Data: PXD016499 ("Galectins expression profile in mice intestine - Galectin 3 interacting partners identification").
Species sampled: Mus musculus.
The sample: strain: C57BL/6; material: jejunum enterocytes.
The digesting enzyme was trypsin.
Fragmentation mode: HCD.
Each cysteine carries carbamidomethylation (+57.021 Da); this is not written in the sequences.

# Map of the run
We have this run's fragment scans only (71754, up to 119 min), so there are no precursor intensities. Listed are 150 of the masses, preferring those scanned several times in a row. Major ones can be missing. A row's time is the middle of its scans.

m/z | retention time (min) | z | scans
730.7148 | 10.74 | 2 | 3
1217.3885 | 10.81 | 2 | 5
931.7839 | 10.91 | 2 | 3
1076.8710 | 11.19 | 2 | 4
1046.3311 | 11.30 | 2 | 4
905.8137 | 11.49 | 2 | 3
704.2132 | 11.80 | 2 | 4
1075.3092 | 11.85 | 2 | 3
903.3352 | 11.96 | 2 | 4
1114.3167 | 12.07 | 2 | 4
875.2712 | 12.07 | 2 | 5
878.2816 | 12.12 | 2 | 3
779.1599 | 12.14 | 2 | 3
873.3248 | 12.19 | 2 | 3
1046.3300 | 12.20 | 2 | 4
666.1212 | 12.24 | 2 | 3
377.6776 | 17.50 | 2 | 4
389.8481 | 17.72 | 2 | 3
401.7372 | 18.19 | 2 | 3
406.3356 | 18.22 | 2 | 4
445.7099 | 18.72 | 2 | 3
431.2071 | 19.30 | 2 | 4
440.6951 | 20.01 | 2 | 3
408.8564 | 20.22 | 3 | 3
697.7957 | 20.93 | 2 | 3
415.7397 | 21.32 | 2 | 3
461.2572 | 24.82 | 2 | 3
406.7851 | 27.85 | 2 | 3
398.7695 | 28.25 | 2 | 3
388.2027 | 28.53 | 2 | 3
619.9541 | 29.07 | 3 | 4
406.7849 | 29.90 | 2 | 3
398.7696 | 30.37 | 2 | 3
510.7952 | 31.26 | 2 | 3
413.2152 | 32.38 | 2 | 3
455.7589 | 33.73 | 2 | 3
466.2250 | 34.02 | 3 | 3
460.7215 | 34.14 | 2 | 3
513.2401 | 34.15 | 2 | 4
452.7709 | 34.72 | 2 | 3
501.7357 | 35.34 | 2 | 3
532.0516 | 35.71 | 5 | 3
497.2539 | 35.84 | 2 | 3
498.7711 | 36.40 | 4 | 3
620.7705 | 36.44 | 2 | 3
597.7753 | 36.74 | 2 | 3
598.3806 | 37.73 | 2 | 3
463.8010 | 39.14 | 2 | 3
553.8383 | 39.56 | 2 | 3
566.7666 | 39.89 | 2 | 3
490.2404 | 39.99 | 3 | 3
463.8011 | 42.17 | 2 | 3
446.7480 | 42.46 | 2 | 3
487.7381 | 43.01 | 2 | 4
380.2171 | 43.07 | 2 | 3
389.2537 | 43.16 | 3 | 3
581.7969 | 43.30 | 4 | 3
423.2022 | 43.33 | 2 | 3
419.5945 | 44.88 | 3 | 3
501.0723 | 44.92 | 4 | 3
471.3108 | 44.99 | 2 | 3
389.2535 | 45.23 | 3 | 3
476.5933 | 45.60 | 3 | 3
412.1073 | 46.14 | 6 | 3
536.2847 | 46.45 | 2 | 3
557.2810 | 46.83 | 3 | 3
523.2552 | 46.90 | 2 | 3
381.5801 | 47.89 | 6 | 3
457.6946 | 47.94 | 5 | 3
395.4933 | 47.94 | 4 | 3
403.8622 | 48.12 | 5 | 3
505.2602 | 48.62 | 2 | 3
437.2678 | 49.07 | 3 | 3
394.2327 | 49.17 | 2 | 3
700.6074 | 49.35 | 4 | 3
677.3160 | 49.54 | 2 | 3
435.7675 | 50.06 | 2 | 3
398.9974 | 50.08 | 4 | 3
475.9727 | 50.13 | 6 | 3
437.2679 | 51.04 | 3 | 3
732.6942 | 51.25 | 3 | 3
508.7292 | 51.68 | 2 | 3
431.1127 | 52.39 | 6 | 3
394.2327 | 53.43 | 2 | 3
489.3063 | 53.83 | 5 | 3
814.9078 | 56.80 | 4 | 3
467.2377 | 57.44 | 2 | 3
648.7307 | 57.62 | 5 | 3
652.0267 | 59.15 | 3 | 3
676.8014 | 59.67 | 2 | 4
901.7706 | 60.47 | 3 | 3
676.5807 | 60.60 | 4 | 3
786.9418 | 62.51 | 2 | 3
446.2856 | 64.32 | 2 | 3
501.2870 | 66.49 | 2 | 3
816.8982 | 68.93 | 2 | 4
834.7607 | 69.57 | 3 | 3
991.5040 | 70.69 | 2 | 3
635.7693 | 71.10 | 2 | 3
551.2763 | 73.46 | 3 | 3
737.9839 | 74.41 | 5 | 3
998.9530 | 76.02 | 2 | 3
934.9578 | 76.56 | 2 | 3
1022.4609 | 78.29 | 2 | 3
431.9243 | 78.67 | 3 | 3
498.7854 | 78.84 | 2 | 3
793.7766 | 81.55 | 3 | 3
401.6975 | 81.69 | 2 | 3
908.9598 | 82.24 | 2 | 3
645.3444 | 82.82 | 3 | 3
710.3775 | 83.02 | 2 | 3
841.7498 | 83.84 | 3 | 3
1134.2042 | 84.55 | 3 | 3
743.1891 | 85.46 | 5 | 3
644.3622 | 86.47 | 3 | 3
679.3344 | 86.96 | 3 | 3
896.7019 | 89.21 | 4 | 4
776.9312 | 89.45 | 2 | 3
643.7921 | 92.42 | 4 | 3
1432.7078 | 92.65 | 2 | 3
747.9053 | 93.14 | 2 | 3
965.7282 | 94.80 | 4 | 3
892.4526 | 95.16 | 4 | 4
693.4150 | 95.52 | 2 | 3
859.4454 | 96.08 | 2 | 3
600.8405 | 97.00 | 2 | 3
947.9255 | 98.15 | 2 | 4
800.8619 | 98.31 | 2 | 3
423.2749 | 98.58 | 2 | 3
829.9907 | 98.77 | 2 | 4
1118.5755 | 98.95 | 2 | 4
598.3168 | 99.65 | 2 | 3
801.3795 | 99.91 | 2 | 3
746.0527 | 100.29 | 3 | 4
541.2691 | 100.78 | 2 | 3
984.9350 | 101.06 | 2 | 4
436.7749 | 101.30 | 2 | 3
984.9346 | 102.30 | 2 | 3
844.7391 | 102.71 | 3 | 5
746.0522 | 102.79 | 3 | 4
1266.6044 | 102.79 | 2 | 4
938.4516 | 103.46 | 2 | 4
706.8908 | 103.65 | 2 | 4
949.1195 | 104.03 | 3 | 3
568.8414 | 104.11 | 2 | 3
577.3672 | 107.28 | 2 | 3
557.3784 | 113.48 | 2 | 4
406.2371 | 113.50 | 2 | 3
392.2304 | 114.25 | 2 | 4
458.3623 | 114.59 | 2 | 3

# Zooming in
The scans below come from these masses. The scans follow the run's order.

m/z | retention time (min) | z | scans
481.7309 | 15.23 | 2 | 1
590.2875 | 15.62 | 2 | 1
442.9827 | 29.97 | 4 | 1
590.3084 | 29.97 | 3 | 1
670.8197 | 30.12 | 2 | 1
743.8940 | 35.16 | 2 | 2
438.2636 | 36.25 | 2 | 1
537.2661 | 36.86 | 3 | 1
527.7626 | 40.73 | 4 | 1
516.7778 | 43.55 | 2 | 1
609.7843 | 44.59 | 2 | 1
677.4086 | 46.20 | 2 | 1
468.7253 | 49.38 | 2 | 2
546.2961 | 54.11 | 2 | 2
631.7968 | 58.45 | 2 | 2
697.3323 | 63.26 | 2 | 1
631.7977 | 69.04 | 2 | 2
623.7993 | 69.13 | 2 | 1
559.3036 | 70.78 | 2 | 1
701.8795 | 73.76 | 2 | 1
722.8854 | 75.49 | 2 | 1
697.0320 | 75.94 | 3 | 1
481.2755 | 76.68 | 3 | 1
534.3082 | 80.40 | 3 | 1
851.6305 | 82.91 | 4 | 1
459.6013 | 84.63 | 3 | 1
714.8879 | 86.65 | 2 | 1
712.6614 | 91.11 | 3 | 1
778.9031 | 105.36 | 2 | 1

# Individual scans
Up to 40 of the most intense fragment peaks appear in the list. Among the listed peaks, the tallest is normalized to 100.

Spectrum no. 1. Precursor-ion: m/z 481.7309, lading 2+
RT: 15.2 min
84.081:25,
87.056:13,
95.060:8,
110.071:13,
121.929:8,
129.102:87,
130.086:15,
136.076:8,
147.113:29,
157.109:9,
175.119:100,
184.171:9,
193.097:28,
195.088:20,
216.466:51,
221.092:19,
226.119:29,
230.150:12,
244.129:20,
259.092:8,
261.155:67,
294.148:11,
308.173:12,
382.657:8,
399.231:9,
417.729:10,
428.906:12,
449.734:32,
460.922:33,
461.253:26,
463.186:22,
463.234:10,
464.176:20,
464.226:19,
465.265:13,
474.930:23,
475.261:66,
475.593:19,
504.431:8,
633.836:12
Best match: no reliable match

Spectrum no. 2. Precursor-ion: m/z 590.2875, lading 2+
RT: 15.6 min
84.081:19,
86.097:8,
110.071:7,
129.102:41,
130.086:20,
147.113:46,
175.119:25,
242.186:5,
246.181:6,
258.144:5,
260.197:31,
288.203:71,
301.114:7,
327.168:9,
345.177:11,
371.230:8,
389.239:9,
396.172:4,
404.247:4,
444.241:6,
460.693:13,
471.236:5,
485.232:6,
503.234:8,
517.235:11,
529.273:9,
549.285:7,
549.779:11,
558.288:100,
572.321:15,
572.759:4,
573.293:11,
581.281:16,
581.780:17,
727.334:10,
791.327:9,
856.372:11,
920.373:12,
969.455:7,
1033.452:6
Best match: KERDM(ox)DELK, confident
Annotation:
84.081:19 imm(K-NH3),
86.097:8 imm(L/I),
110.071:7 n/a,
129.102:41 y1-H2O+,
130.086:20 y1-NH3+,
147.113:46 y1+,
175.119:25 n/a,
242.186:5 y2-H2O+,
246.181:6 n/a,
258.144:5 b2+,
260.197:31 y2+,
288.203:71 n/a,
301.114:7 n/a,
327.168:9 n/a,
345.177:11 n/a,
371.230:8 y3-H2O+,
389.239:9 y3+,
396.172:4 b6++,
404.247:4 n/a,
444.241:6 n/a,
460.693:13 b7++,
471.236:5 n/a,
485.232:6 n/a,
503.234:8 n/a,
517.235:11 b8++,
529.273:9 b4+,
549.285:7 n/a,
549.779:11 n/a,
558.288:100 prec-CH4SO++,
572.321:15 n/a,
572.759:4 n/a,
573.293:11 n/a,
581.281:16 prec-H2O++,
581.780:17 prec-NH3++,
727.334:10 b6-CH4SO+,
791.327:9 b6+,
856.372:11 n/a,
920.373:12 b7+,
969.455:7 n/a,
1033.452:6 b8+

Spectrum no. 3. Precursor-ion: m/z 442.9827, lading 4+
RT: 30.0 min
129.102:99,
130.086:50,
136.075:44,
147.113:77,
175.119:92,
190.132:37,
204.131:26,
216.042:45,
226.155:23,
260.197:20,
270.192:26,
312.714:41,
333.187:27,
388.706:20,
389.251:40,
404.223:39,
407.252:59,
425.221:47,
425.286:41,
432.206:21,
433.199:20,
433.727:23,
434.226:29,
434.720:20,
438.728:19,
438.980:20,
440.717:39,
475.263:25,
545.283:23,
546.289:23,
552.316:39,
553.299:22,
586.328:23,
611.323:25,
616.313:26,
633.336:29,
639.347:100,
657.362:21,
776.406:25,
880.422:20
Best match: RIHQESELHSYLTR, confident
Annotation:
129.102:99 n/a,
130.086:50 n/a,
136.075:44 imm(Y),
147.113:77 n/a,
175.119:92 y1+,
190.132:37 n/a,
204.131:26 b3++,
216.042:45 n/a,
226.155:23 n/a,
260.197:20 n/a,
270.192:26 b2+,
312.714:41 n/a,
333.187:27 n/a,
388.706:20 y6++,
389.251:40 y3+,
404.223:39 n/a,
407.252:59 b3+,
425.221:47 n/a,
425.286:41 n/a,
432.206:21 b7-NH3++,
433.199:20 n/a,
433.727:23 n/a,
434.226:29 n/a,
434.720:20 n/a,
438.728:19 prec-NH3++++,
438.980:20 prec-NH3++++ 13C,
440.717:39 b7++,
475.263:25 n/a,
545.283:23 n/a,
546.289:23 n/a,
552.316:39 y4+,
553.299:22 n/a,
586.328:23 n/a,
611.323:25 n/a,
616.313:26 n/a,
633.336:29 n/a,
639.347:100 y5+,
657.362:21 n/a,
776.406:25 y6+,
880.422:20 b7+

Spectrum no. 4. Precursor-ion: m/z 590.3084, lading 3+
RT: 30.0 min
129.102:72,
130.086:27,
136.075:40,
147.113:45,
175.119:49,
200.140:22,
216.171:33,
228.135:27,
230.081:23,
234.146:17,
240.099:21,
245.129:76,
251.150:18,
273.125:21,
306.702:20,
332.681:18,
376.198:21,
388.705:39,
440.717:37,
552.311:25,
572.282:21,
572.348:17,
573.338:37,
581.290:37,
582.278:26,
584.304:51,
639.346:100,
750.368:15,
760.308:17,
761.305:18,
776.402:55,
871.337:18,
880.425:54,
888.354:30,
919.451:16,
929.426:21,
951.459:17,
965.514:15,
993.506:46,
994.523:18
The same neutral mass as scan 3, in a different charge state and at about the same time. Shared peaks include that scan's b7+, b7++, y1+, y4+, y5+, y6+ and y6++.
Best match: RIHQESELHSYLTR, confident
Annotation:
129.102:72 n/a,
130.086:27 n/a,
136.075:40 imm(Y),
147.113:45 n/a,
175.119:49 y1+,
200.140:22 n/a,
216.171:33 n/a,
228.135:27 n/a,
230.081:23 n/a,
234.146:17 n/a,
240.099:21 n/a,
245.129:76 n/a,
251.150:18 IH internal,
273.125:21 n/a,
306.702:20 n/a,
332.681:18 b5++,
376.198:21 b6++,
388.705:39 y6++,
440.717:37 b7++,
552.311:25 y4+,
572.282:21 n/a,
572.348:17 n/a,
573.338:37 n/a,
581.290:37 n/a,
582.278:26 n/a,
584.304:51 prec-H2O+++,
639.346:100 y5+,
750.368:15 y12++,
760.308:17 n/a,
761.305:18 n/a,
776.402:55 y6+,
871.337:18 n/a,
880.425:54 b7+,
888.354:30 n/a,
919.451:16 n/a,
929.426:21 n/a,
951.459:17 n/a,
965.514:15 a8+,
993.506:46 b8+,
994.523:18 n/a

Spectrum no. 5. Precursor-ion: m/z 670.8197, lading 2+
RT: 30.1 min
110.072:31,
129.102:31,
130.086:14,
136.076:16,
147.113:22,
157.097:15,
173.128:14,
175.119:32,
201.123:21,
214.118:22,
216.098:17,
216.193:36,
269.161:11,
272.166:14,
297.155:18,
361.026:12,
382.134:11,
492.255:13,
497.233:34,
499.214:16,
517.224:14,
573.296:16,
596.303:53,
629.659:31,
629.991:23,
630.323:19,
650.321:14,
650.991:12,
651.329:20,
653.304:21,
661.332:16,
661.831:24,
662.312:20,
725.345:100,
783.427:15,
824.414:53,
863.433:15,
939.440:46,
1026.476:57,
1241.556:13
Best match: (+26)-EANHNVSAPYGR, doubtful
Annotation:
110.072:31 imm(H),
129.102:31 n/a,
130.086:14 n/a,
136.076:16 imm(Y),
147.113:22 n/a,
157.097:15 n/a,
173.128:14 n/a,
175.119:32 y1+,
201.123:21 n/a,
214.118:22 n/a,
216.098:17 n/a,
216.193:36 n/a,
269.161:11 n/a,
272.166:14 n/a,
297.155:18 n/a,
361.026:12 n/a,
382.134:11 n/a,
492.255:13 y4+,
497.233:34 n/a,
499.214:16 n/a,
517.224:14 n/a,
573.296:16 n/a,
596.303:53 n/a,
629.659:31 n/a,
629.991:23 n/a,
630.323:19 n/a,
650.321:14 y6+,
650.991:12 n/a,
651.329:20 n/a,
653.304:21 n/a,
661.332:16 n/a,
661.831:24 n/a,
662.312:20 prec-NH3++,
725.345:100 n/a,
783.427:15 n/a,
824.414:53 n/a,
863.433:15 y8+,
939.440:46 n/a,
1026.476:57 n/a,
1241.556:13 n/a

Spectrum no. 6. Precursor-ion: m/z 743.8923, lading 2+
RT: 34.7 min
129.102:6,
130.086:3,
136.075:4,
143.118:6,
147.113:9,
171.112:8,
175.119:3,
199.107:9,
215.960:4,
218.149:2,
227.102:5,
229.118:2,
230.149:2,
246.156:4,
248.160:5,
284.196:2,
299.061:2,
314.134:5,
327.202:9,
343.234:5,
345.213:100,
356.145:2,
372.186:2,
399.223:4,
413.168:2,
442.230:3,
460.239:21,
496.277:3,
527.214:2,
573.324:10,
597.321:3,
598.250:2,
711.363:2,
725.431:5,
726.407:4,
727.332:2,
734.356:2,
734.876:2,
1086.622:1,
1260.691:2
Best match: (+26)-EASSTQDTGKLPVK, tentative
Annotation:
129.102:6 y1-H2O+,
130.086:3 y1-NH3+,
136.075:4 n/a,
143.118:6 n/a,
147.113:9 y1+,
171.112:8 n/a,
175.119:3 n/a,
199.107:9 a2+,
215.960:4 n/a,
218.149:2 n/a,
227.102:5 b2+,
229.118:2 n/a,
230.149:2 n/a,
246.156:4 n/a,
248.160:5 n/a,
284.196:2 n/a,
299.061:2 n/a,
314.134:5 b3+,
327.202:9 n/a,
343.234:5 y3+,
345.213:100 n/a,
356.145:2 n/a,
372.186:2 n/a,
399.223:4 n/a,
413.168:2 n/a,
442.230:3 n/a,
460.239:21 n/a,
496.277:3 n/a,
527.214:2 n/a,
573.324:10 n/a,
597.321:3 n/a,
598.250:2 n/a,
711.363:2 n/a,
725.431:5 n/a,
726.407:4 n/a,
727.332:2 n/a,
734.356:2 n/a,
734.876:2 n/a,
1086.622:1 y10+,
1260.691:2 n/a

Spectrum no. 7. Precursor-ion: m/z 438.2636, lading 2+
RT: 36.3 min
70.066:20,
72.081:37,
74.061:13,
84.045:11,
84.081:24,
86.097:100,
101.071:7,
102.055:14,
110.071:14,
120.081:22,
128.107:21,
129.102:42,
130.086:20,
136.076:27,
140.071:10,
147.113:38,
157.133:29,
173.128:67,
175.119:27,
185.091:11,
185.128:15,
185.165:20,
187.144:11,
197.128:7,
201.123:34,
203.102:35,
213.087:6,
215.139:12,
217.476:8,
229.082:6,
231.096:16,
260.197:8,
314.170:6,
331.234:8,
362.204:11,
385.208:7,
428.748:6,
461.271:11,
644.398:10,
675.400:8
Best match: SLTLVSQK, confident
Annotation:
70.066:20 n/a,
72.081:37 imm(V),
74.061:13 imm(T),
84.045:11 imm(Q-NH3),
84.081:24 imm(K-NH3),
86.097:100 imm(L/I),
101.071:7 imm(Q),
102.055:14 n/a,
110.071:14 n/a,
120.081:22 n/a,
128.107:21 n/a,
129.102:42 y1-H2O+,
130.086:20 y1-NH3+,
136.076:27 n/a,
140.071:10 n/a,
147.113:38 y1+,
157.133:29 n/a,
173.128:67 a2+,
175.119:27 n/a,
185.091:11 n/a,
185.128:15 n/a,
185.165:20 n/a,
187.144:11 LT-CO internal,
197.128:7 LT-H2O internal,
201.123:34 b2+,
203.102:35 n/a,
213.087:6 n/a,
215.139:12 LT internal,
217.476:8 n/a,
229.082:6 n/a,
231.096:16 n/a,
260.197:8 n/a,
314.170:6 n/a,
331.234:8 n/a,
362.204:11 y3+,
385.208:7 n/a,
428.748:6 n/a,
461.271:11 y4+,
644.398:10 n/a,
675.400:8 y6+

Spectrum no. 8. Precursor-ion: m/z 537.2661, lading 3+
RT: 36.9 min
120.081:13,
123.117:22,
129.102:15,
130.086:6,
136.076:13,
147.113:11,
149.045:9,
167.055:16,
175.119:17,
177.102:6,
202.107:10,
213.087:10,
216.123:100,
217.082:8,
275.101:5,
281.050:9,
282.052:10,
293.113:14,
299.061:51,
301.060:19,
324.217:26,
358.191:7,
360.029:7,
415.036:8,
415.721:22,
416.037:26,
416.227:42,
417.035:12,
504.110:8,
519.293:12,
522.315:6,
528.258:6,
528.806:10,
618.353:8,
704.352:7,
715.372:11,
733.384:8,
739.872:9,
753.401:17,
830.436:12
Best match: MAFRYPEPEDKAR, fairly confident
Annotation:
120.081:13 imm(F),
123.117:22 n/a,
129.102:15 n/a,
130.086:6 n/a,
136.076:13 imm(Y),
147.113:11 n/a,
149.045:9 n/a,
167.055:16 n/a,
175.119:17 y1+,
177.102:6 n/a,
202.107:10 n/a,
213.087:10 n/a,
216.123:100 n/a,
217.082:8 n/a,
275.101:5 n/a,
281.050:9 n/a,
282.052:10 n/a,
293.113:14 n/a,
299.061:51 n/a,
301.060:19 n/a,
324.217:26 n/a,
358.191:7 y6++,
360.029:7 n/a,
415.036:8 n/a,
415.721:22 n/a,
416.037:26 n/a,
416.227:42 n/a,
417.035:12 n/a,
504.110:8 n/a,
519.293:12 n/a,
522.315:6 n/a,
528.258:6 n/a,
528.806:10 n/a,
618.353:8 n/a,
704.352:7 y11++,
715.372:11 y6+,
733.384:8 n/a,
739.872:9 y12++,
753.401:17 n/a,
830.436:12 n/a

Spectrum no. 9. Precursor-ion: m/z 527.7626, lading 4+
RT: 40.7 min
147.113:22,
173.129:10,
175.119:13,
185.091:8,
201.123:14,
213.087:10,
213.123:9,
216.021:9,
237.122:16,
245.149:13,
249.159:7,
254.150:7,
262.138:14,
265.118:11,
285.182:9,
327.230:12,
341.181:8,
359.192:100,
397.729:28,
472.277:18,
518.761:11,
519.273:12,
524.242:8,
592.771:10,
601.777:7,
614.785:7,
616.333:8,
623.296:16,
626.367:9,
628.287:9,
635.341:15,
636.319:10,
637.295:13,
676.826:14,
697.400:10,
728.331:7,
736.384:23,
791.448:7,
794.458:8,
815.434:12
Best match: ATVHDNKDGTYAVTYIPDK, confident
Annotation:
147.113:22 y1+,
173.129:10 TV-CO internal,
175.119:13 n/a,
185.091:8 PD-CO internal,
201.123:14 TV internal,
213.087:10 PD internal,
213.123:9 n/a,
216.021:9 n/a,
237.122:16 TY-CO internal,
245.149:13 n/a,
249.159:7 n/a,
254.150:7 b3-H2O+,
262.138:14 y2+,
265.118:11 TY internal,
285.182:9 n/a,
327.230:12 n/a,
341.181:8 y3-H2O+,
359.192:100 y3+,
397.729:28 n/a,
472.277:18 y4+,
518.761:11 n/a,
519.273:12 n/a,
524.242:8 b5+,
592.771:10 b11-H2O++,
601.777:7 b11++,
614.785:7 n/a,
616.333:8 n/a,
623.296:16 n/a,
626.367:9 n/a,
628.287:9 b12-H2O++,
635.341:15 y5+,
636.319:10 n/a,
637.295:13 b12++,
676.826:14 n/a,
697.400:10 n/a,
728.331:7 n/a,
736.384:23 y6+,
791.448:7 n/a,
794.458:8 n/a,
815.434:12 n/a

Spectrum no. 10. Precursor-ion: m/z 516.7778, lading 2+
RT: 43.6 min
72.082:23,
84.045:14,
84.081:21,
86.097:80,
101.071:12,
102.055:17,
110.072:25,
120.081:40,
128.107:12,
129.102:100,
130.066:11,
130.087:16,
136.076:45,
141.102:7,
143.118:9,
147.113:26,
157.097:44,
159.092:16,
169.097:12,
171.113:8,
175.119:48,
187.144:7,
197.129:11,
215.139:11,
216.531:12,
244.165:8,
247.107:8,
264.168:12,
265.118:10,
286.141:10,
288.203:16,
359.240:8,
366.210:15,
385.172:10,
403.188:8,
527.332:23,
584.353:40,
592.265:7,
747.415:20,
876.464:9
Best match: GVEYGPAAIR, confident
Annotation:
72.082:23 imm(V),
84.045:14 imm(E-H2O),
84.081:21 n/a,
86.097:80 imm(L/I),
101.071:12 n/a,
102.055:17 imm(E),
110.072:25 n/a,
120.081:40 n/a,
128.107:12 n/a,
129.102:100 a2+,
130.066:11 n/a,
130.087:16 n/a,
136.076:45 imm(Y),
141.102:7 PA-CO internal,
143.118:9 n/a,
147.113:26 n/a,
157.097:44 b2+,
159.092:16 n/a,
169.097:12 PA internal,
171.113:8 n/a,
175.119:48 y1+,
187.144:7 n/a,
197.129:11 n/a,
215.139:11 n/a,
216.531:12 n/a,
244.165:8 n/a,
247.107:8 n/a,
264.168:12 y5++,
265.118:10 n/a,
286.141:10 b3+,
288.203:16 y2+,
359.240:8 y3+,
366.210:15 n/a,
385.172:10 n/a,
403.188:8 n/a,
527.332:23 y5+,
584.353:40 y6+,
592.265:7 n/a,
747.415:20 y7+,
876.464:9 y8+

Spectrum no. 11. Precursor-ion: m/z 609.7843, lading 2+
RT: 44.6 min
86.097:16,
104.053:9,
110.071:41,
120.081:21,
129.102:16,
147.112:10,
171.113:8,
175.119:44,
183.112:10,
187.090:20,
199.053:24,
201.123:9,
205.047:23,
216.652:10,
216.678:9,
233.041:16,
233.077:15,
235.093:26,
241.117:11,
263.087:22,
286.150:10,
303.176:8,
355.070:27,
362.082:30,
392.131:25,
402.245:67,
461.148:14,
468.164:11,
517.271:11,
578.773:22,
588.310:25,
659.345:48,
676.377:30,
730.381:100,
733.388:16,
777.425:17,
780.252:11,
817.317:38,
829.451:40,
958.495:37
Best match: M(ox)ME(-h2o)VAAADVQR, doubtful; MM(ox)E(-h2o)VAAADVQR, doubtful
The fragments leave the site open.
Annotation under the best match:
86.097:16 n/a,
104.053:9 imm(M),
110.071:41 n/a,
120.081:21 n/a,
129.102:16 n/a,
147.112:10 n/a,
171.113:8 VA internal,
175.119:44 y1+,
183.112:10 n/a,
187.090:20 n/a,
199.053:24 n/a,
201.123:9 n/a,
205.047:23 n/a,
216.652:10 n/a,
216.678:9 n/a,
233.041:16 n/a,
233.077:15 n/a,
235.093:26 n/a,
241.117:11 n/a,
263.087:22 n/a,
286.150:10 y2-NH3+,
303.176:8 y2+,
355.070:27 n/a,
362.082:30 n/a,
392.131:25 n/a,
402.245:67 y3+,
461.148:14 n/a,
468.164:11 n/a,
517.271:11 y4+,
578.773:22 n/a,
588.310:25 y5+,
659.345:48 y6+,
676.377:30 n/a,
730.381:100 y7+,
733.388:16 n/a,
777.425:17 n/a,
780.252:11 n/a,
817.317:38 b8+,
829.451:40 y8+,
958.495:37 n/a

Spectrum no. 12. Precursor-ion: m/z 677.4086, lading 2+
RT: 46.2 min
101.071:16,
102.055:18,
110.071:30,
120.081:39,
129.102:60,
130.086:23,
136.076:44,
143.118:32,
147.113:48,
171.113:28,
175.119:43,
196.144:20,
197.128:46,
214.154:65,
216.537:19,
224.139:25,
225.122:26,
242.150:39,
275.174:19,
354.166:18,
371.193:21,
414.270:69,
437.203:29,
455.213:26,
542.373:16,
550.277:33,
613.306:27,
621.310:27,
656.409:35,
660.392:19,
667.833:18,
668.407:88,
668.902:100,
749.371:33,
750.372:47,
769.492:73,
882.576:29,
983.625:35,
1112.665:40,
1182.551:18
Best match: QLETILNKPGLK, confident
Annotation:
101.071:16 a1+,
102.055:18 imm(E),
110.071:30 n/a,
120.081:39 n/a,
129.102:60 y1-H2O+,
130.086:23 y1-NH3+,
136.076:44 n/a,
143.118:32 GL-CO internal,
147.113:48 y1+,
171.113:28 GL internal,
175.119:43 n/a,
196.144:20 n/a,
197.128:46 n/a,
214.154:65 a2+,
216.537:19 n/a,
224.139:25 b2-H2O+,
225.122:26 b2-NH3+,
242.150:39 b2+,
275.174:19 n/a,
354.166:18 b3-NH3+,
371.193:21 b3+,
414.270:69 y4+,
437.203:29 n/a,
455.213:26 b4-NH3+,
542.373:16 n/a,
550.277:33 n/a,
613.306:27 n/a,
621.310:27 n/a,
656.409:35 y6+,
660.392:19 n/a,
667.833:18 n/a,
668.407:88 prec-H2O++,
668.902:100 n/a,
749.371:33 n/a,
750.372:47 n/a,
769.492:73 y7+,
882.576:29 y8+,
983.625:35 y9+,
1112.665:40 y10+,
1182.551:18 n/a

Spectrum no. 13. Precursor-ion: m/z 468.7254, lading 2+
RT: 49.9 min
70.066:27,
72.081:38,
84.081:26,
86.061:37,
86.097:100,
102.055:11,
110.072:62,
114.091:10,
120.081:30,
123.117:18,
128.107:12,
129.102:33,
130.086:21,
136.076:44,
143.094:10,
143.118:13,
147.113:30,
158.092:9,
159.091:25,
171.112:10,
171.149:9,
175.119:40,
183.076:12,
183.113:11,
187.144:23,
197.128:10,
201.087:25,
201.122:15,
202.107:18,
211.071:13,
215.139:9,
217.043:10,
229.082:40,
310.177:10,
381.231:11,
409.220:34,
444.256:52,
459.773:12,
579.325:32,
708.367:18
Best match: (ac)-ADEGISFR, leaning
Annotation:
70.066:27 n/a,
72.081:38 n/a,
84.081:26 n/a,
86.061:37 a1+,
86.097:100 imm(L/I),
102.055:11 imm(E),
110.072:62 n/a,
114.091:10 n/a,
120.081:30 imm(F),
123.117:18 n/a,
128.107:12 n/a,
129.102:33 n/a,
130.086:21 n/a,
136.076:44 n/a,
143.094:10 n/a,
143.118:13 n/a,
147.113:30 n/a,
158.092:9 y1-NH3+,
159.091:25 n/a,
171.112:10 n/a,
171.149:9 n/a,
175.119:40 y1+,
183.076:12 n/a,
183.113:11 n/a,
187.144:23 n/a,
197.128:10 n/a,
201.087:25 a2+,
201.122:15 n/a,
202.107:18 n/a,
211.071:13 b2-H2O+,
215.139:9 n/a,
217.043:10 n/a,
229.082:40 b2+,
310.177:10 n/a,
381.231:11 n/a,
409.220:34 y3+,
444.256:52 n/a,
459.773:12 n/a,
579.325:32 y5+,
708.367:18 y6+

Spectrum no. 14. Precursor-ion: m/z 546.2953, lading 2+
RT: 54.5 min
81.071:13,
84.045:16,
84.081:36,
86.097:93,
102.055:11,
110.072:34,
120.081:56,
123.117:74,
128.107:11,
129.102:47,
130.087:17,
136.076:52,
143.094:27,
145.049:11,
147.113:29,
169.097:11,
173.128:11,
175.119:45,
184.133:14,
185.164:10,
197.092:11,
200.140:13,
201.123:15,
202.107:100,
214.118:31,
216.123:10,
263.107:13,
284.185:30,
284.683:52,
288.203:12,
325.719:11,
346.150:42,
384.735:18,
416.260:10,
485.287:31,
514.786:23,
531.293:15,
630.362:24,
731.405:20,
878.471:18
Best match: VNFTVDQIR, confident
Annotation:
81.071:13 n/a,
84.045:16 imm(Q-NH3),
84.081:36 n/a,
86.097:93 imm(L/I),
102.055:11 n/a,
110.072:34 n/a,
120.081:56 imm(F),
123.117:74 n/a,
128.107:11 n/a,
129.102:47 n/a,
130.087:17 n/a,
136.076:52 n/a,
143.094:27 n/a,
145.049:11 n/a,
147.113:29 n/a,
169.097:11 n/a,
173.128:11 n/a,
175.119:45 y1+,
184.133:14 n/a,
185.164:10 n/a,
197.092:11 b2-NH3+,
200.140:13 n/a,
201.123:15 n/a,
202.107:100 n/a,
214.118:31 b2+,
216.123:10 n/a,
263.107:13 n/a,
284.185:30 n/a,
284.683:52 n/a,
288.203:12 y2+,
325.719:11 n/a,
346.150:42 n/a,
384.735:18 n/a,
416.260:10 y3+,
485.287:31 n/a,
514.786:23 n/a,
531.293:15 y4+,
630.362:24 y5+,
731.405:20 y6+,
878.471:18 y7+

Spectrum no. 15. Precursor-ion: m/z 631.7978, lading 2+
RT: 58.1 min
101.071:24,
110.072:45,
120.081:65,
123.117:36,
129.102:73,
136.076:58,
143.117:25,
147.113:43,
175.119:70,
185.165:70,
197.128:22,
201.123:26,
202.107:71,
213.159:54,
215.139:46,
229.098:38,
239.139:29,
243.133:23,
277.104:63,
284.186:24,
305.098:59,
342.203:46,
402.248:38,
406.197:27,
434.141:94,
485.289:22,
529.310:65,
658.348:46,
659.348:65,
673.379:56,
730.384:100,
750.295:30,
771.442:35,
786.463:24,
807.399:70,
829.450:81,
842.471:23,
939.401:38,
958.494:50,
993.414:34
Best match: (+26)-MM(ox)EVAAADVQR, leaning; (+26)-M(ox)MEVAAADVQR, doubtful
The fragments leave the site open.
Annotation under the best match:
101.071:24 imm(Q),
110.072:45 n/a,
120.081:65 n/a,
123.117:36 n/a,
129.102:73 n/a,
136.076:58 n/a,
143.117:25 n/a,
147.113:43 n/a,
175.119:70 y1+,
185.165:70 n/a,
197.128:22 n/a,
201.123:26 n/a,
202.107:71 n/a,
213.159:54 n/a,
215.139:46 n/a,
229.098:38 n/a,
239.139:29 n/a,
243.133:23 n/a,
277.104:63 a2+,
284.186:24 n/a,
305.098:59 b2+,
342.203:46 n/a,
402.248:38 y3+,
406.197:27 n/a,
434.141:94 b3+,
485.289:22 n/a,
529.310:65 n/a,
658.348:46 n/a,
659.348:65 y6+,
673.379:56 n/a,
730.384:100 y7+,
750.295:30 n/a,
771.442:35 n/a,
786.463:24 n/a,
807.399:70 n/a,
829.450:81 y8+,
842.471:23 n/a,
939.401:38 n/a,
958.494:50 y9+,
993.414:34 n/a

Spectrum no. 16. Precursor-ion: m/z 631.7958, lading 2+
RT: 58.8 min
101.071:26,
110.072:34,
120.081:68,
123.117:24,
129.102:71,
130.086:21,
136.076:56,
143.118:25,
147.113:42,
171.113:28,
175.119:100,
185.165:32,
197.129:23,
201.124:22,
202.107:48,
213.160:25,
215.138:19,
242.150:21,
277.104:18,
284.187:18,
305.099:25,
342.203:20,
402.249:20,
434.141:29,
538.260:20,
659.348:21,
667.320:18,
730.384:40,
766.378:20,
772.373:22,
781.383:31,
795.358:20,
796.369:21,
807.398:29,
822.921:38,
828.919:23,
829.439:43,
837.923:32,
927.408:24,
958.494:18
Best match: (ac)-MMEVAAADVQR, fairly confident
Annotation:
101.071:26 imm(Q),
110.072:34 n/a,
120.081:68 n/a,
123.117:24 n/a,
129.102:71 n/a,
130.086:21 n/a,
136.076:56 n/a,
143.118:25 n/a,
147.113:42 n/a,
171.113:28 n/a,
175.119:100 y1+,
185.165:32 n/a,
197.129:23 n/a,
201.124:22 n/a,
202.107:48 n/a,
213.160:25 n/a,
215.138:19 n/a,
242.150:21 VAA internal,
277.104:18 a2+,
284.187:18 n/a,
305.099:25 b2+,
342.203:20 n/a,
402.249:20 y3+,
434.141:29 b3+,
538.260:20 n/a,
659.348:21 y6+,
667.320:18 n/a,
730.384:40 y7+,
766.378:20 n/a,
772.373:22 n/a,
781.383:31 n/a,
795.358:20 n/a,
796.369:21 n/a,
807.398:29 n/a,
822.921:38 n/a,
828.919:23 n/a,
829.439:43 n/a,
837.923:32 n/a,
927.408:24 n/a,
958.494:18 y9+

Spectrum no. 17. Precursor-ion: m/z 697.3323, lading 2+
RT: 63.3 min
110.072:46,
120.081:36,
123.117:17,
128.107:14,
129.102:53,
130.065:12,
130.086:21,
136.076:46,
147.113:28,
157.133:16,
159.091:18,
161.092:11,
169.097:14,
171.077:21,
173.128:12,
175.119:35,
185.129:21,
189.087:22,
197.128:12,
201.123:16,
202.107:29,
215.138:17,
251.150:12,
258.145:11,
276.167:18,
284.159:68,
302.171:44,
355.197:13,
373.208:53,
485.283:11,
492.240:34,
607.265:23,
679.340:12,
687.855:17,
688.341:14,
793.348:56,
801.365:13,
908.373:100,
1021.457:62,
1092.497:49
Best match: STLAIDWDSETR, confident
Annotation:
110.072:46 n/a,
120.081:36 n/a,
123.117:17 n/a,
128.107:14 n/a,
129.102:53 n/a,
130.065:12 n/a,
130.086:21 n/a,
136.076:46 n/a,
147.113:28 n/a,
157.133:16 LA-CO internal,
159.091:18 imm(W),
161.092:11 a2+,
169.097:14 n/a,
171.077:21 b2-H2O+,
173.128:12 n/a,
175.119:35 y1+,
185.129:21 LA internal,
189.087:22 b2+,
197.128:12 TL-H2O internal,
201.123:16 n/a,
202.107:29 n/a,
215.138:17 TL internal,
251.150:12 n/a,
258.145:11 n/a,
276.167:18 y2+,
284.159:68 b3-H2O+,
302.171:44 b3+,
355.197:13 b4-H2O+,
373.208:53 b4+,
485.283:11 n/a,
492.240:34 y4+,
607.265:23 y5+,
679.340:12 n/a,
687.855:17 n/a,
688.341:14 n/a,
793.348:56 y6+,
801.365:13 n/a,
908.373:100 y7+,
1021.457:62 y8+,
1092.497:49 y9+

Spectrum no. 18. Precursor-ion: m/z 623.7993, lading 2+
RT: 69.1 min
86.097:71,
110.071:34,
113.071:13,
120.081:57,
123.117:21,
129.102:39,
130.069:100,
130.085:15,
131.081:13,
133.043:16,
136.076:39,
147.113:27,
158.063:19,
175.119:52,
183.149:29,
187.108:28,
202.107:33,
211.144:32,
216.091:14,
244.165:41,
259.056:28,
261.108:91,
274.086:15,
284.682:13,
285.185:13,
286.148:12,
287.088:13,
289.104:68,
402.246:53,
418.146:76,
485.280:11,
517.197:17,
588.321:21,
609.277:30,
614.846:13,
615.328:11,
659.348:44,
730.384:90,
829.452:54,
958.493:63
Compared with scan 16, the neutral mass is about 15.99 Da lighter. Shared peaks include scan 16's y1+, y3+, y6+, y7+ and y9+. Moved by the same mass: that scan's b2+ to 289.104, b3+ to 418.146.
Best match: (+26)-MMEVAAADVQR, fairly confident
Annotation:
86.097:71 n/a,
110.071:34 n/a,
113.071:13 n/a,
120.081:57 n/a,
123.117:21 n/a,
129.102:39 n/a,
130.069:100 a1+,
130.085:15 n/a,
131.081:13 n/a,
133.043:16 n/a,
136.076:39 n/a,
147.113:27 n/a,
158.063:19 b1+,
175.119:52 y1+,
183.149:29 n/a,
187.108:28 n/a,
202.107:33 n/a,
211.144:32 n/a,
216.091:14 n/a,
244.165:41 n/a,
259.056:28 n/a,
261.108:91 a2+,
274.086:15 n/a,
284.682:13 n/a,
285.185:13 n/a,
286.148:12 y2-NH3+,
287.088:13 n/a,
289.104:68 b2+,
402.246:53 y3+,
418.146:76 b3+,
485.280:11 n/a,
517.197:17 n/a,
588.321:21 n/a,
609.277:30 n/a,
614.846:13 n/a,
615.328:11 n/a,
659.348:44 y6+,
730.384:90 y7+,
829.452:54 y8+,
958.493:63 y9+

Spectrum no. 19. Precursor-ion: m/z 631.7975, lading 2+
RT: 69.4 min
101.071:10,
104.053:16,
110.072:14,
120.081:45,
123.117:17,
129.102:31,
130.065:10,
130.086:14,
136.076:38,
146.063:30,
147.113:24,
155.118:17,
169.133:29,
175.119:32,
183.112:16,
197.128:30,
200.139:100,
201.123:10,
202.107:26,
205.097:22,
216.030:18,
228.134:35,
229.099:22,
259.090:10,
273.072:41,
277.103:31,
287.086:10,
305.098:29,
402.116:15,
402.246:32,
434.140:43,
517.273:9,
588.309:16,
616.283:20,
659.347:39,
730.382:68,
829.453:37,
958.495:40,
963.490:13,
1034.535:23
Relative to scan 18, this peptide measures about 16.00 Da heavier. Shared peaks include scan 18's y1+, y3+, y6+, y7+, y8+ and y9+. Shifted by that mass: scan 18's b2+ to 305.098, b3+ to 434.140.
Best match: (+26)-MM(ox)EVAAADVQR, leaning; (+26)-M(ox)MEVAAADVQR, doubtful
The fragments leave the site open.
Annotation under the best match:
101.071:10 imm(Q),
104.053:16 imm(M),
110.072:14 n/a,
120.081:45 n/a,
123.117:17 n/a,
129.102:31 n/a,
130.065:10 n/a,
130.086:14 n/a,
136.076:38 n/a,
146.063:30 n/a,
147.113:24 n/a,
155.118:17 n/a,
169.133:29 n/a,
175.119:32 y1+,
183.112:16 n/a,
197.128:30 n/a,
200.139:100 n/a,
201.123:10 n/a,
202.107:26 n/a,
205.097:22 n/a,
216.030:18 n/a,
228.134:35 n/a,
229.099:22 n/a,
259.090:10 n/a,
273.072:41 n/a,
277.103:31 a2+,
287.086:10 b2-H2O+,
305.098:29 b2+,
402.116:15 n/a,
402.246:32 y3+,
434.140:43 b3+,
517.273:9 y4+,
588.309:16 y5+,
616.283:20 n/a,
659.347:39 y6+,
730.382:68 y7+,
829.453:37 y8+,
958.495:40 y9+,
963.490:13 n/a,
1034.535:23 n/a

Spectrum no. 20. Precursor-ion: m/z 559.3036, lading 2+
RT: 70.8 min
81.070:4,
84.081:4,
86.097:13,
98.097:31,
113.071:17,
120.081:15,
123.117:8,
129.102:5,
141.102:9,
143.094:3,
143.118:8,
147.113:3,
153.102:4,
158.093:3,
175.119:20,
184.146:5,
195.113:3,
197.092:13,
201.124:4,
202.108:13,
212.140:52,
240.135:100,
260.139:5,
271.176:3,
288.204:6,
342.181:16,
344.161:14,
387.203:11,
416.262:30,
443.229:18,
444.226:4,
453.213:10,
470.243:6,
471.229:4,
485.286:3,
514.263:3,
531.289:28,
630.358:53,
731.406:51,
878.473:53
Against scan 14, this peptide measures about 26.02 Da heavier. The peaks in common include scan 14's y1+, y2+, y3+, y4+, y5+, y6+ and y7+. Moved by the same mass: scan 14's b2+ to 240.135.
Best match: (+26)-VNFTVDQIR, fairly confident
Annotation:
81.070:4 n/a,
84.081:4 n/a,
86.097:13 imm(L/I),
98.097:31 a1+,
113.071:17 n/a,
120.081:15 imm(F),
123.117:8 n/a,
129.102:5 n/a,
141.102:9 n/a,
143.094:3 n/a,
143.118:8 n/a,
147.113:3 n/a,
153.102:4 n/a,
158.093:3 y1-NH3+,
175.119:20 y1+,
184.146:5 n/a,
195.113:3 n/a,
197.092:13 n/a,
201.124:4 TV internal,
202.108:13 n/a,
212.140:52 a2+,
240.135:100 b2+,
260.139:5 n/a,
271.176:3 y2-NH3+,
288.204:6 y2+,
342.181:16 n/a,
344.161:14 n/a,
387.203:11 b3+,
416.262:30 y3+,
443.229:18 n/a,
444.226:4 n/a,
453.213:10 n/a,
470.243:6 b4-H2O+,
471.229:4 b4-NH3+,
485.286:3 n/a,
514.263:3 y4-NH3+,
531.289:28 y4+,
630.358:53 y5+,
731.406:51 y6+,
878.473:53 y7+

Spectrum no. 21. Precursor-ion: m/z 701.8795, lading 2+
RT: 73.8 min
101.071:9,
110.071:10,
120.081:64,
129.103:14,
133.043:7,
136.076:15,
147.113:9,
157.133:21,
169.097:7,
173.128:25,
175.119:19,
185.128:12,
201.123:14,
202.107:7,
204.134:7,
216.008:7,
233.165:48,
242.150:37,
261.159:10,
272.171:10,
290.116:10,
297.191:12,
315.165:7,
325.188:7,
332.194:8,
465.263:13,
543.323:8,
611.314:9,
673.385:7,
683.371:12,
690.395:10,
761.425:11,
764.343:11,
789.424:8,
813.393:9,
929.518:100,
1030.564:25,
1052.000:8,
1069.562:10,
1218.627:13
Best match: ALGMTPAAFSALPR, confident
Annotation:
101.071:9 n/a,
110.071:10 n/a,
120.081:64 imm(F),
129.103:14 n/a,
133.043:7 n/a,
136.076:15 n/a,
147.113:9 n/a,
157.133:21 a2+,
169.097:7 PA internal,
173.128:25 n/a,
175.119:19 y1+,
185.128:12 b2+,
201.123:14 n/a,
202.107:7 n/a,
204.134:7 n/a,
216.008:7 n/a,
233.165:48 n/a,
242.150:37 b3+,
261.159:10 n/a,
272.171:10 y2+,
290.116:10 GMT internal,
297.191:12 n/a,
315.165:7 n/a,
325.188:7 n/a,
332.194:8 n/a,
465.263:13 y9++,
543.323:8 y5+,
611.314:9 n/a,
673.385:7 n/a,
683.371:12 n/a,
690.395:10 y6+,
761.425:11 y7+,
764.343:11 n/a,
789.424:8 n/a,
813.393:9 n/a,
929.518:100 y9+,
1030.564:25 y10+,
1052.000:8 n/a,
1069.562:10 n/a,
1218.627:13 y12+

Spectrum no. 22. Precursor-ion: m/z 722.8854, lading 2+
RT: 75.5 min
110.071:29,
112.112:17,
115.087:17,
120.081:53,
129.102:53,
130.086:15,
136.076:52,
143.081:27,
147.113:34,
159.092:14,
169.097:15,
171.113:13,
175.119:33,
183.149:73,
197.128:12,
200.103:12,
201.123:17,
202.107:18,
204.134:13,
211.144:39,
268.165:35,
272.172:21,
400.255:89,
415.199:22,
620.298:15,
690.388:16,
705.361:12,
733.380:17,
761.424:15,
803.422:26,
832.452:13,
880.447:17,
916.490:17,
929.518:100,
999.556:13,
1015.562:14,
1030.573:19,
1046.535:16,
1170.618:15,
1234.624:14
Compared with scan 21, this peptide measures about 42.01 Da heavier. Shared peaks include scan 21's y1+, y2+, y6+, y7+, y9+ and y10+.
Best match: (+26)-ALGM(ox)TPAAFSALPR, leaning
Annotation:
110.071:29 n/a,
112.112:17 n/a,
115.087:17 AA-CO internal,
120.081:53 imm(F),
129.102:53 n/a,
130.086:15 n/a,
136.076:52 n/a,
143.081:27 AA internal,
147.113:34 n/a,
159.092:14 n/a,
169.097:15 PA internal,
171.113:13 LG internal,
175.119:33 y1+,
183.149:73 a2+,
197.128:12 n/a,
200.103:12 n/a,
201.123:17 n/a,
202.107:18 n/a,
204.134:13 n/a,
211.144:39 b2+,
268.165:35 b3+,
272.172:21 y2+,
400.255:89 n/a,
415.199:22 b4+,
620.298:15 n/a,
690.388:16 y6+,
705.361:12 n/a,
733.380:17 n/a,
761.424:15 y7+,
803.422:26 n/a,
832.452:13 y8+,
880.447:17 n/a,
916.490:17 n/a,
929.518:100 y9+,
999.556:13 n/a,
1015.562:14 n/a,
1030.573:19 y10+,
1046.535:16 n/a,
1170.618:15 y12-CH4SO+,
1234.624:14 y12+

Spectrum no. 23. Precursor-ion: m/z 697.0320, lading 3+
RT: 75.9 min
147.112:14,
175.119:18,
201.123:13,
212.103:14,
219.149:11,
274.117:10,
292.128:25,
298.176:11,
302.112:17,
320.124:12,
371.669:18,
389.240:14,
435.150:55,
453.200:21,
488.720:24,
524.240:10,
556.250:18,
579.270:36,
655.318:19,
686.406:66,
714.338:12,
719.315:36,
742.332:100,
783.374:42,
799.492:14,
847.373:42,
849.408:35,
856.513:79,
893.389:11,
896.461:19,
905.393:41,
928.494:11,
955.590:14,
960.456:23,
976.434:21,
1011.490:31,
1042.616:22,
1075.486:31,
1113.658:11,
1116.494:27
Best match: HVGGPMYYAASVGLPTVLEK, confident
Annotation:
147.112:14 y1+,
175.119:18 n/a,
201.123:13 TV internal,
212.103:14 GGP internal,
219.149:11 n/a,
274.117:10 n/a,
292.128:25 n/a,
298.176:11 PTV internal,
302.112:17 n/a,
320.124:12 n/a,
371.669:18 b7++,
389.240:14 y3+,
435.150:55 n/a,
453.200:21 b8++,
488.720:24 b9++,
524.240:10 b10++,
556.250:18 n/a,
579.270:36 b6+,
655.318:19 n/a,
686.406:66 y6+,
714.338:12 a7+,
719.315:36 n/a,
742.332:100 b7+,
783.374:42 n/a,
799.492:14 y7+,
847.373:42 n/a,
849.408:35 n/a,
856.513:79 y8+,
893.389:11 n/a,
896.461:19 n/a,
905.393:41 b8+,
928.494:11 n/a,
955.590:14 y9+,
960.456:23 n/a,
976.434:21 b9+,
1011.490:31 n/a,
1042.616:22 y10+,
1075.486:31 n/a,
1113.658:11 y11+,
1116.494:27 b11-H2O+

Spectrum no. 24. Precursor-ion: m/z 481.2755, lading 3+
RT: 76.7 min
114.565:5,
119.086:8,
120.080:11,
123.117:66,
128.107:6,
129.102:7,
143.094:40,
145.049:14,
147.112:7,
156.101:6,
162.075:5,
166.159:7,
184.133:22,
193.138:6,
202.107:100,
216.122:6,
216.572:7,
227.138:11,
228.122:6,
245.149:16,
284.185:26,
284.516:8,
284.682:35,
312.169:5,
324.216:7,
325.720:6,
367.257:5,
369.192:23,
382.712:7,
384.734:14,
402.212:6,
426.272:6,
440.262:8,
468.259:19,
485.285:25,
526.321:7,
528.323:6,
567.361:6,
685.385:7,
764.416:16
Best match: (+26)-VWGVPIPVFHHK, tentative
Annotation:
114.565:5 n/a,
119.086:8 n/a,
120.080:11 imm(F),
123.117:66 n/a,
128.107:6 n/a,
129.102:7 y1-H2O+,
143.094:40 n/a,
145.049:14 n/a,
147.112:7 y1+,
156.101:6 n/a,
162.075:5 n/a,
166.159:7 n/a,
184.133:22 n/a,
193.138:6 n/a,
202.107:100 n/a,
216.122:6 n/a,
216.572:7 n/a,
227.138:11 n/a,
228.122:6 n/a,
245.149:16 n/a,
284.185:26 n/a,
284.516:8 n/a,
284.682:35 n/a,
312.169:5 b2+,
324.216:7 n/a,
325.720:6 n/a,
367.257:5 n/a,
369.192:23 b3+,
382.712:7 y6++,
384.734:14 n/a,
402.212:6 n/a,
426.272:6 n/a,
440.262:8 a4+,
468.259:19 b4+,
485.285:25 n/a,
526.321:7 n/a,
528.323:6 n/a,
567.361:6 n/a,
685.385:7 n/a,
764.416:16 y6+

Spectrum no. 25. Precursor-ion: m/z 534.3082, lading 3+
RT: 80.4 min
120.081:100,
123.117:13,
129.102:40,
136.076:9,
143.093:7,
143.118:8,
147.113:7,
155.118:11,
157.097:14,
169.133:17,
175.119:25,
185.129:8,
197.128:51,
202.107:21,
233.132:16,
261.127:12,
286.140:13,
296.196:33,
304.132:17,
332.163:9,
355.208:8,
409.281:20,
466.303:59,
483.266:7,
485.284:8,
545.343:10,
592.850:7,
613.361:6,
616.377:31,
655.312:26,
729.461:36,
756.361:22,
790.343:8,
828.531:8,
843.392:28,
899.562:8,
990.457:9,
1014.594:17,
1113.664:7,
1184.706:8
Best match: no confident match

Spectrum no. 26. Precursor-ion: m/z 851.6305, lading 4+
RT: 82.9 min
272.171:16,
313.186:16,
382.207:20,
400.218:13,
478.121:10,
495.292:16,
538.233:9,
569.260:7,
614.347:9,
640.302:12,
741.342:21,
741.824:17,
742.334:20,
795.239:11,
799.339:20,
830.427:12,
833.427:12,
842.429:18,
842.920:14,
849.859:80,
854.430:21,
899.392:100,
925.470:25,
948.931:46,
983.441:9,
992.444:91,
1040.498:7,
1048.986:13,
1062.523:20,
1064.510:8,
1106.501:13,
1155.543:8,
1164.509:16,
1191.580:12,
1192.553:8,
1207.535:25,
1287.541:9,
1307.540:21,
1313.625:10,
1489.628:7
Best match: AIQSLTDTCSDDLSVVTDCMEHALTACHPR, confident
Annotation:
272.171:16 y2+,
313.186:16 b3+,
382.207:20 b4-H2O+,
400.218:13 b4+,
478.121:10 CSDD internal,
495.292:16 b5-H2O+,
538.233:9 n/a,
569.260:7 y4+,
614.347:9 b6+,
640.302:12 y5+,
741.342:21 y6+,
741.824:17 y12++,
742.334:20 n/a,
795.239:11 n/a,
799.339:20 y13++,
830.427:12 b8+,
833.427:12 n/a,
842.429:18 n/a,
842.920:14 n/a,
849.859:80 y14++,
854.430:21 y7+,
899.392:100 y15++,
925.470:25 y8+,
948.931:46 y16++,
983.441:9 y17-H2O++,
992.444:91 y17++,
1040.498:7 n/a,
1048.986:13 y18++,
1062.523:20 y9+,
1064.510:8 n/a,
1106.501:13 y19++,
1155.543:8 n/a,
1164.509:16 n/a,
1191.580:12 y10+,
1192.553:8 n/a,
1207.535:25 y21++,
1287.541:9 y22++,
1307.540:21 b12+,
1313.625:10 n/a,
1489.628:7 b14-H2O+

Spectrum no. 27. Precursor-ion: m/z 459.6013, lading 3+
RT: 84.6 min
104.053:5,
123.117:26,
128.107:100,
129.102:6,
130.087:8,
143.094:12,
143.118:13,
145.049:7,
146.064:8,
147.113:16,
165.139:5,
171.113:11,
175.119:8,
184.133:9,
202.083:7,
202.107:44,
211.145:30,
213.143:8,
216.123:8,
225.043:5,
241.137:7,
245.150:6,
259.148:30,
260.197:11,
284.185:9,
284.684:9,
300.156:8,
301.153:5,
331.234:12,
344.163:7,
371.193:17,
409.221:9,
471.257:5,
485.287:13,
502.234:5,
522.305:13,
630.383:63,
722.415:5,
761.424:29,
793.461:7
Best match: AVSNVIASLIYAR, fairly confident
Annotation:
104.053:5 n/a,
123.117:26 n/a,
128.107:100 n/a,
129.102:6 n/a,
130.087:8 n/a,
143.094:12 n/a,
143.118:13 a2+,
145.049:7 n/a,
146.064:8 n/a,
147.113:16 n/a,
165.139:5 n/a,
171.113:11 b2+,
175.119:8 y1+,
184.133:9 n/a,
202.083:7 n/a,
202.107:44 n/a,
211.145:30 n/a,
213.143:8 n/a,
216.123:8 n/a,
225.043:5 n/a,
241.137:7 n/a,
245.150:6 n/a,
259.148:30 n/a,
260.197:11 n/a,
284.185:9 n/a,
284.684:9 n/a,
300.156:8 n/a,
301.153:5 n/a,
331.234:12 n/a,
344.163:7 n/a,
371.193:17 n/a,
409.221:9 y3+,
471.257:5 b5+,
485.287:13 n/a,
502.234:5 n/a,
522.305:13 y4+,
630.383:63 n/a,
722.415:5 y6+,
761.424:29 n/a,
793.461:7 y7+

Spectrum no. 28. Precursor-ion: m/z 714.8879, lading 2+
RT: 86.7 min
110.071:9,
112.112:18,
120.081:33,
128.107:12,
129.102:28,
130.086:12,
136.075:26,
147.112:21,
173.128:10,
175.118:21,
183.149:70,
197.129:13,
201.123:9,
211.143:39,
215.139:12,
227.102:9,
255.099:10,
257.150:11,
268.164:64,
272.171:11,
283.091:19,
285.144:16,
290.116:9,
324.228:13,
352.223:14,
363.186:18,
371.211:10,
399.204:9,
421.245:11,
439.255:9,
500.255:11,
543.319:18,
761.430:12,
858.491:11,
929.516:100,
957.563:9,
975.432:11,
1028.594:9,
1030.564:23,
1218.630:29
Against scan 21, the neutral mass is about 26.02 Da heavier. Recurring here: scan 21's y1+, y2+, y5+, y7+, y9+, y10+ and y12+. Moved by the same mass: that scan's b2+ to 211.143, b3+ to 268.164.
Best match: (+26)-ALGMTPAAFSALPR, fairly confident
Annotation:
110.071:9 n/a,
112.112:18 n/a,
120.081:33 imm(F),
128.107:12 n/a,
129.102:28 n/a,
130.086:12 n/a,
136.075:26 n/a,
147.112:21 n/a,
173.128:10 n/a,
175.118:21 y1+,
183.149:70 a2+,
197.129:13 n/a,
201.123:9 n/a,
211.143:39 b2+,
215.139:12 n/a,
227.102:9 n/a,
255.099:10 n/a,
257.150:11 n/a,
268.164:64 b3+,
272.171:11 y2+,
283.091:19 n/a,
285.144:16 n/a,
290.116:9 GMT internal,
324.228:13 n/a,
352.223:14 n/a,
363.186:18 n/a,
371.211:10 a4+,
399.204:9 b4+,
421.245:11 n/a,
439.255:9 n/a,
500.255:11 b5+,
543.319:18 y5+,
761.430:12 y7+,
858.491:11 n/a,
929.516:100 y9+,
957.563:9 n/a,
975.432:11 n/a,
1028.594:9 n/a,
1030.564:23 y10+,
1218.630:29 y12+

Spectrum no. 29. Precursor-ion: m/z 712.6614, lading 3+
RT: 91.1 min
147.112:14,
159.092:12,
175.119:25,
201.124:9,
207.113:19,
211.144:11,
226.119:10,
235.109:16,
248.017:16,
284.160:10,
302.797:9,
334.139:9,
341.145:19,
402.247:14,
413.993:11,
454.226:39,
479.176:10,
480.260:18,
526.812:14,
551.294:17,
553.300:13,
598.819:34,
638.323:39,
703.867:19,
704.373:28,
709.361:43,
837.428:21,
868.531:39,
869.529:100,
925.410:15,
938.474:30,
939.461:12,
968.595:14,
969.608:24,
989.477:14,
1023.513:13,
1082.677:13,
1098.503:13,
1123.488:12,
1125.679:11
Best match: YAEDIFGEICTQASAFASR, confident
Annotation:
147.112:14 n/a,
159.092:12 n/a,
175.119:25 y1+,
201.124:9 n/a,
207.113:19 a2+,
211.144:11 n/a,
226.119:10 n/a,
235.109:16 b2+,
248.017:16 n/a,
284.160:10 n/a,
302.797:9 n/a,
334.139:9 FGE internal,
341.145:19 n/a,
402.247:14 n/a,
413.993:11 n/a,
454.226:39 n/a,
479.176:10 b4+,
480.260:18 y4+,
526.812:14 n/a,
551.294:17 y5+,
553.300:13 n/a,
598.819:34 n/a,
638.323:39 y6+,
703.867:19 n/a,
704.373:28 n/a,
709.361:43 y7+,
837.428:21 y8+,
868.531:39 n/a,
869.529:100 n/a,
925.410:15 b8+,
938.474:30 y9+,
939.461:12 n/a,
968.595:14 n/a,
969.608:24 n/a,
989.477:14 n/a,
1023.513:13 n/a,
1082.677:13 n/a,
1098.503:13 y10+,
1123.488:12 n/a,
1125.679:11 n/a

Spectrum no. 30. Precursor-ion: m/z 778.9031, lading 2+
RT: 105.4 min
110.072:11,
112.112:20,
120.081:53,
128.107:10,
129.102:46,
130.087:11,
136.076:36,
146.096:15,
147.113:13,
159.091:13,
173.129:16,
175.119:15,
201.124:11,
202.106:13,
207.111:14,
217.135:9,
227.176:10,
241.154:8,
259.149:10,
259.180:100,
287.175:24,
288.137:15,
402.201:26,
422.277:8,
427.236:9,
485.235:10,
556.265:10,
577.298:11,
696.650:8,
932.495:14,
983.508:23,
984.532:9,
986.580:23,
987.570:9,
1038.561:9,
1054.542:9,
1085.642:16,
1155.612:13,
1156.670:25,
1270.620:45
Best match: (+26)-FLDTAFDLDAFKK, leaning
Annotation:
110.072:11 n/a,
112.112:20 n/a,
120.081:53 imm(F),
128.107:10 n/a,
129.102:46 y1-H2O+,
130.087:11 y1-NH3+,
136.076:36 n/a,
146.096:15 a1+,
147.113:13 y1+,
159.091:13 n/a,
173.129:16 n/a,
175.119:15 n/a,
201.124:11 n/a,
202.106:13 n/a,
207.111:14 n/a,
217.135:9 n/a,
227.176:10 n/a,
241.154:8 n/a,
259.149:10 n/a,
259.180:100 a2+,
287.175:24 b2+,
288.137:15 n/a,
402.201:26 b3+,
422.277:8 y3+,
427.236:9 n/a,
485.235:10 b4-H2O+,
556.265:10 n/a,
577.298:11 n/a,
696.650:8 n/a,
932.495:14 n/a,
983.508:23 y8+,
984.532:9 n/a,
986.580:23 n/a,
987.570:9 n/a,
1038.561:9 n/a,
1054.542:9 y9+,
1085.642:16 n/a,
1155.612:13 y10+,
1156.670:25 n/a,
1270.620:45 y11+

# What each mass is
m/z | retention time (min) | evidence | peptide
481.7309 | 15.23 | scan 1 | unlabelled
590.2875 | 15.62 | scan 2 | KERDM(ox)DELK
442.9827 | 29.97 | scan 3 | RIHQESELHSYLTR
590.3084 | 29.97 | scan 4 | RIHQESELHSYLTR
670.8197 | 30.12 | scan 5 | (+26)-EANHNVSAPYGR (only a guess)
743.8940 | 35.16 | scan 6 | (+26)-EASSTQDTGKLPVK (only a guess)
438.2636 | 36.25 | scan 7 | SLTLVSQK
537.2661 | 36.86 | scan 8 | MAFRYPEPEDKAR
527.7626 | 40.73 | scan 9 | ATVHDNKDGTYAVTYIPDK
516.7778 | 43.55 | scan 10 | GVEYGPAAIR
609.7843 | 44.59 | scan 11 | M(ox)ME(-h2o)VAAADVQR (only a guess)
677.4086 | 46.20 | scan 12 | QLETILNKPGLK
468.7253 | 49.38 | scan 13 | (ac)-ADEGISFR (uncertain)
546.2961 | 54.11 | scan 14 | VNFTVDQIR
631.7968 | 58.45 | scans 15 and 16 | (ac)-MMEVAAADVQR
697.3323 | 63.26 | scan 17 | STLAIDWDSETR
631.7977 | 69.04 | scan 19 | (+26)-MM(ox)EVAAADVQR (site uncertain)
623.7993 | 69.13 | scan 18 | (+26)-MMEVAAADVQR
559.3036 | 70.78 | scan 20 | (+26)-VNFTVDQIR
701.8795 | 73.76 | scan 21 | ALGMTPAAFSALPR
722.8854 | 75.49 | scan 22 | (+26)-ALGM(ox)TPAAFSALPR (uncertain)
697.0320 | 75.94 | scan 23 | HVGGPMYYAASVGLPTVLEK
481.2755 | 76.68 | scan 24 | (+26)-VWGVPIPVFHHK (only a guess)
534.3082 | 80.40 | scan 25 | unlabelled
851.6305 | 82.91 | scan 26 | AIQSLTDTCSDDLSVVTDCMEHALTACHPR
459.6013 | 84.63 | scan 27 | AVSNVIASLIYAR
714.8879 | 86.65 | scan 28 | (+26)-ALGMTPAAFSALPR
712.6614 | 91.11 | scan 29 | YAEDIFGEICTQASAFASR
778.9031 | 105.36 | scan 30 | (+26)-FLDTAFDLDAFKK (uncertain)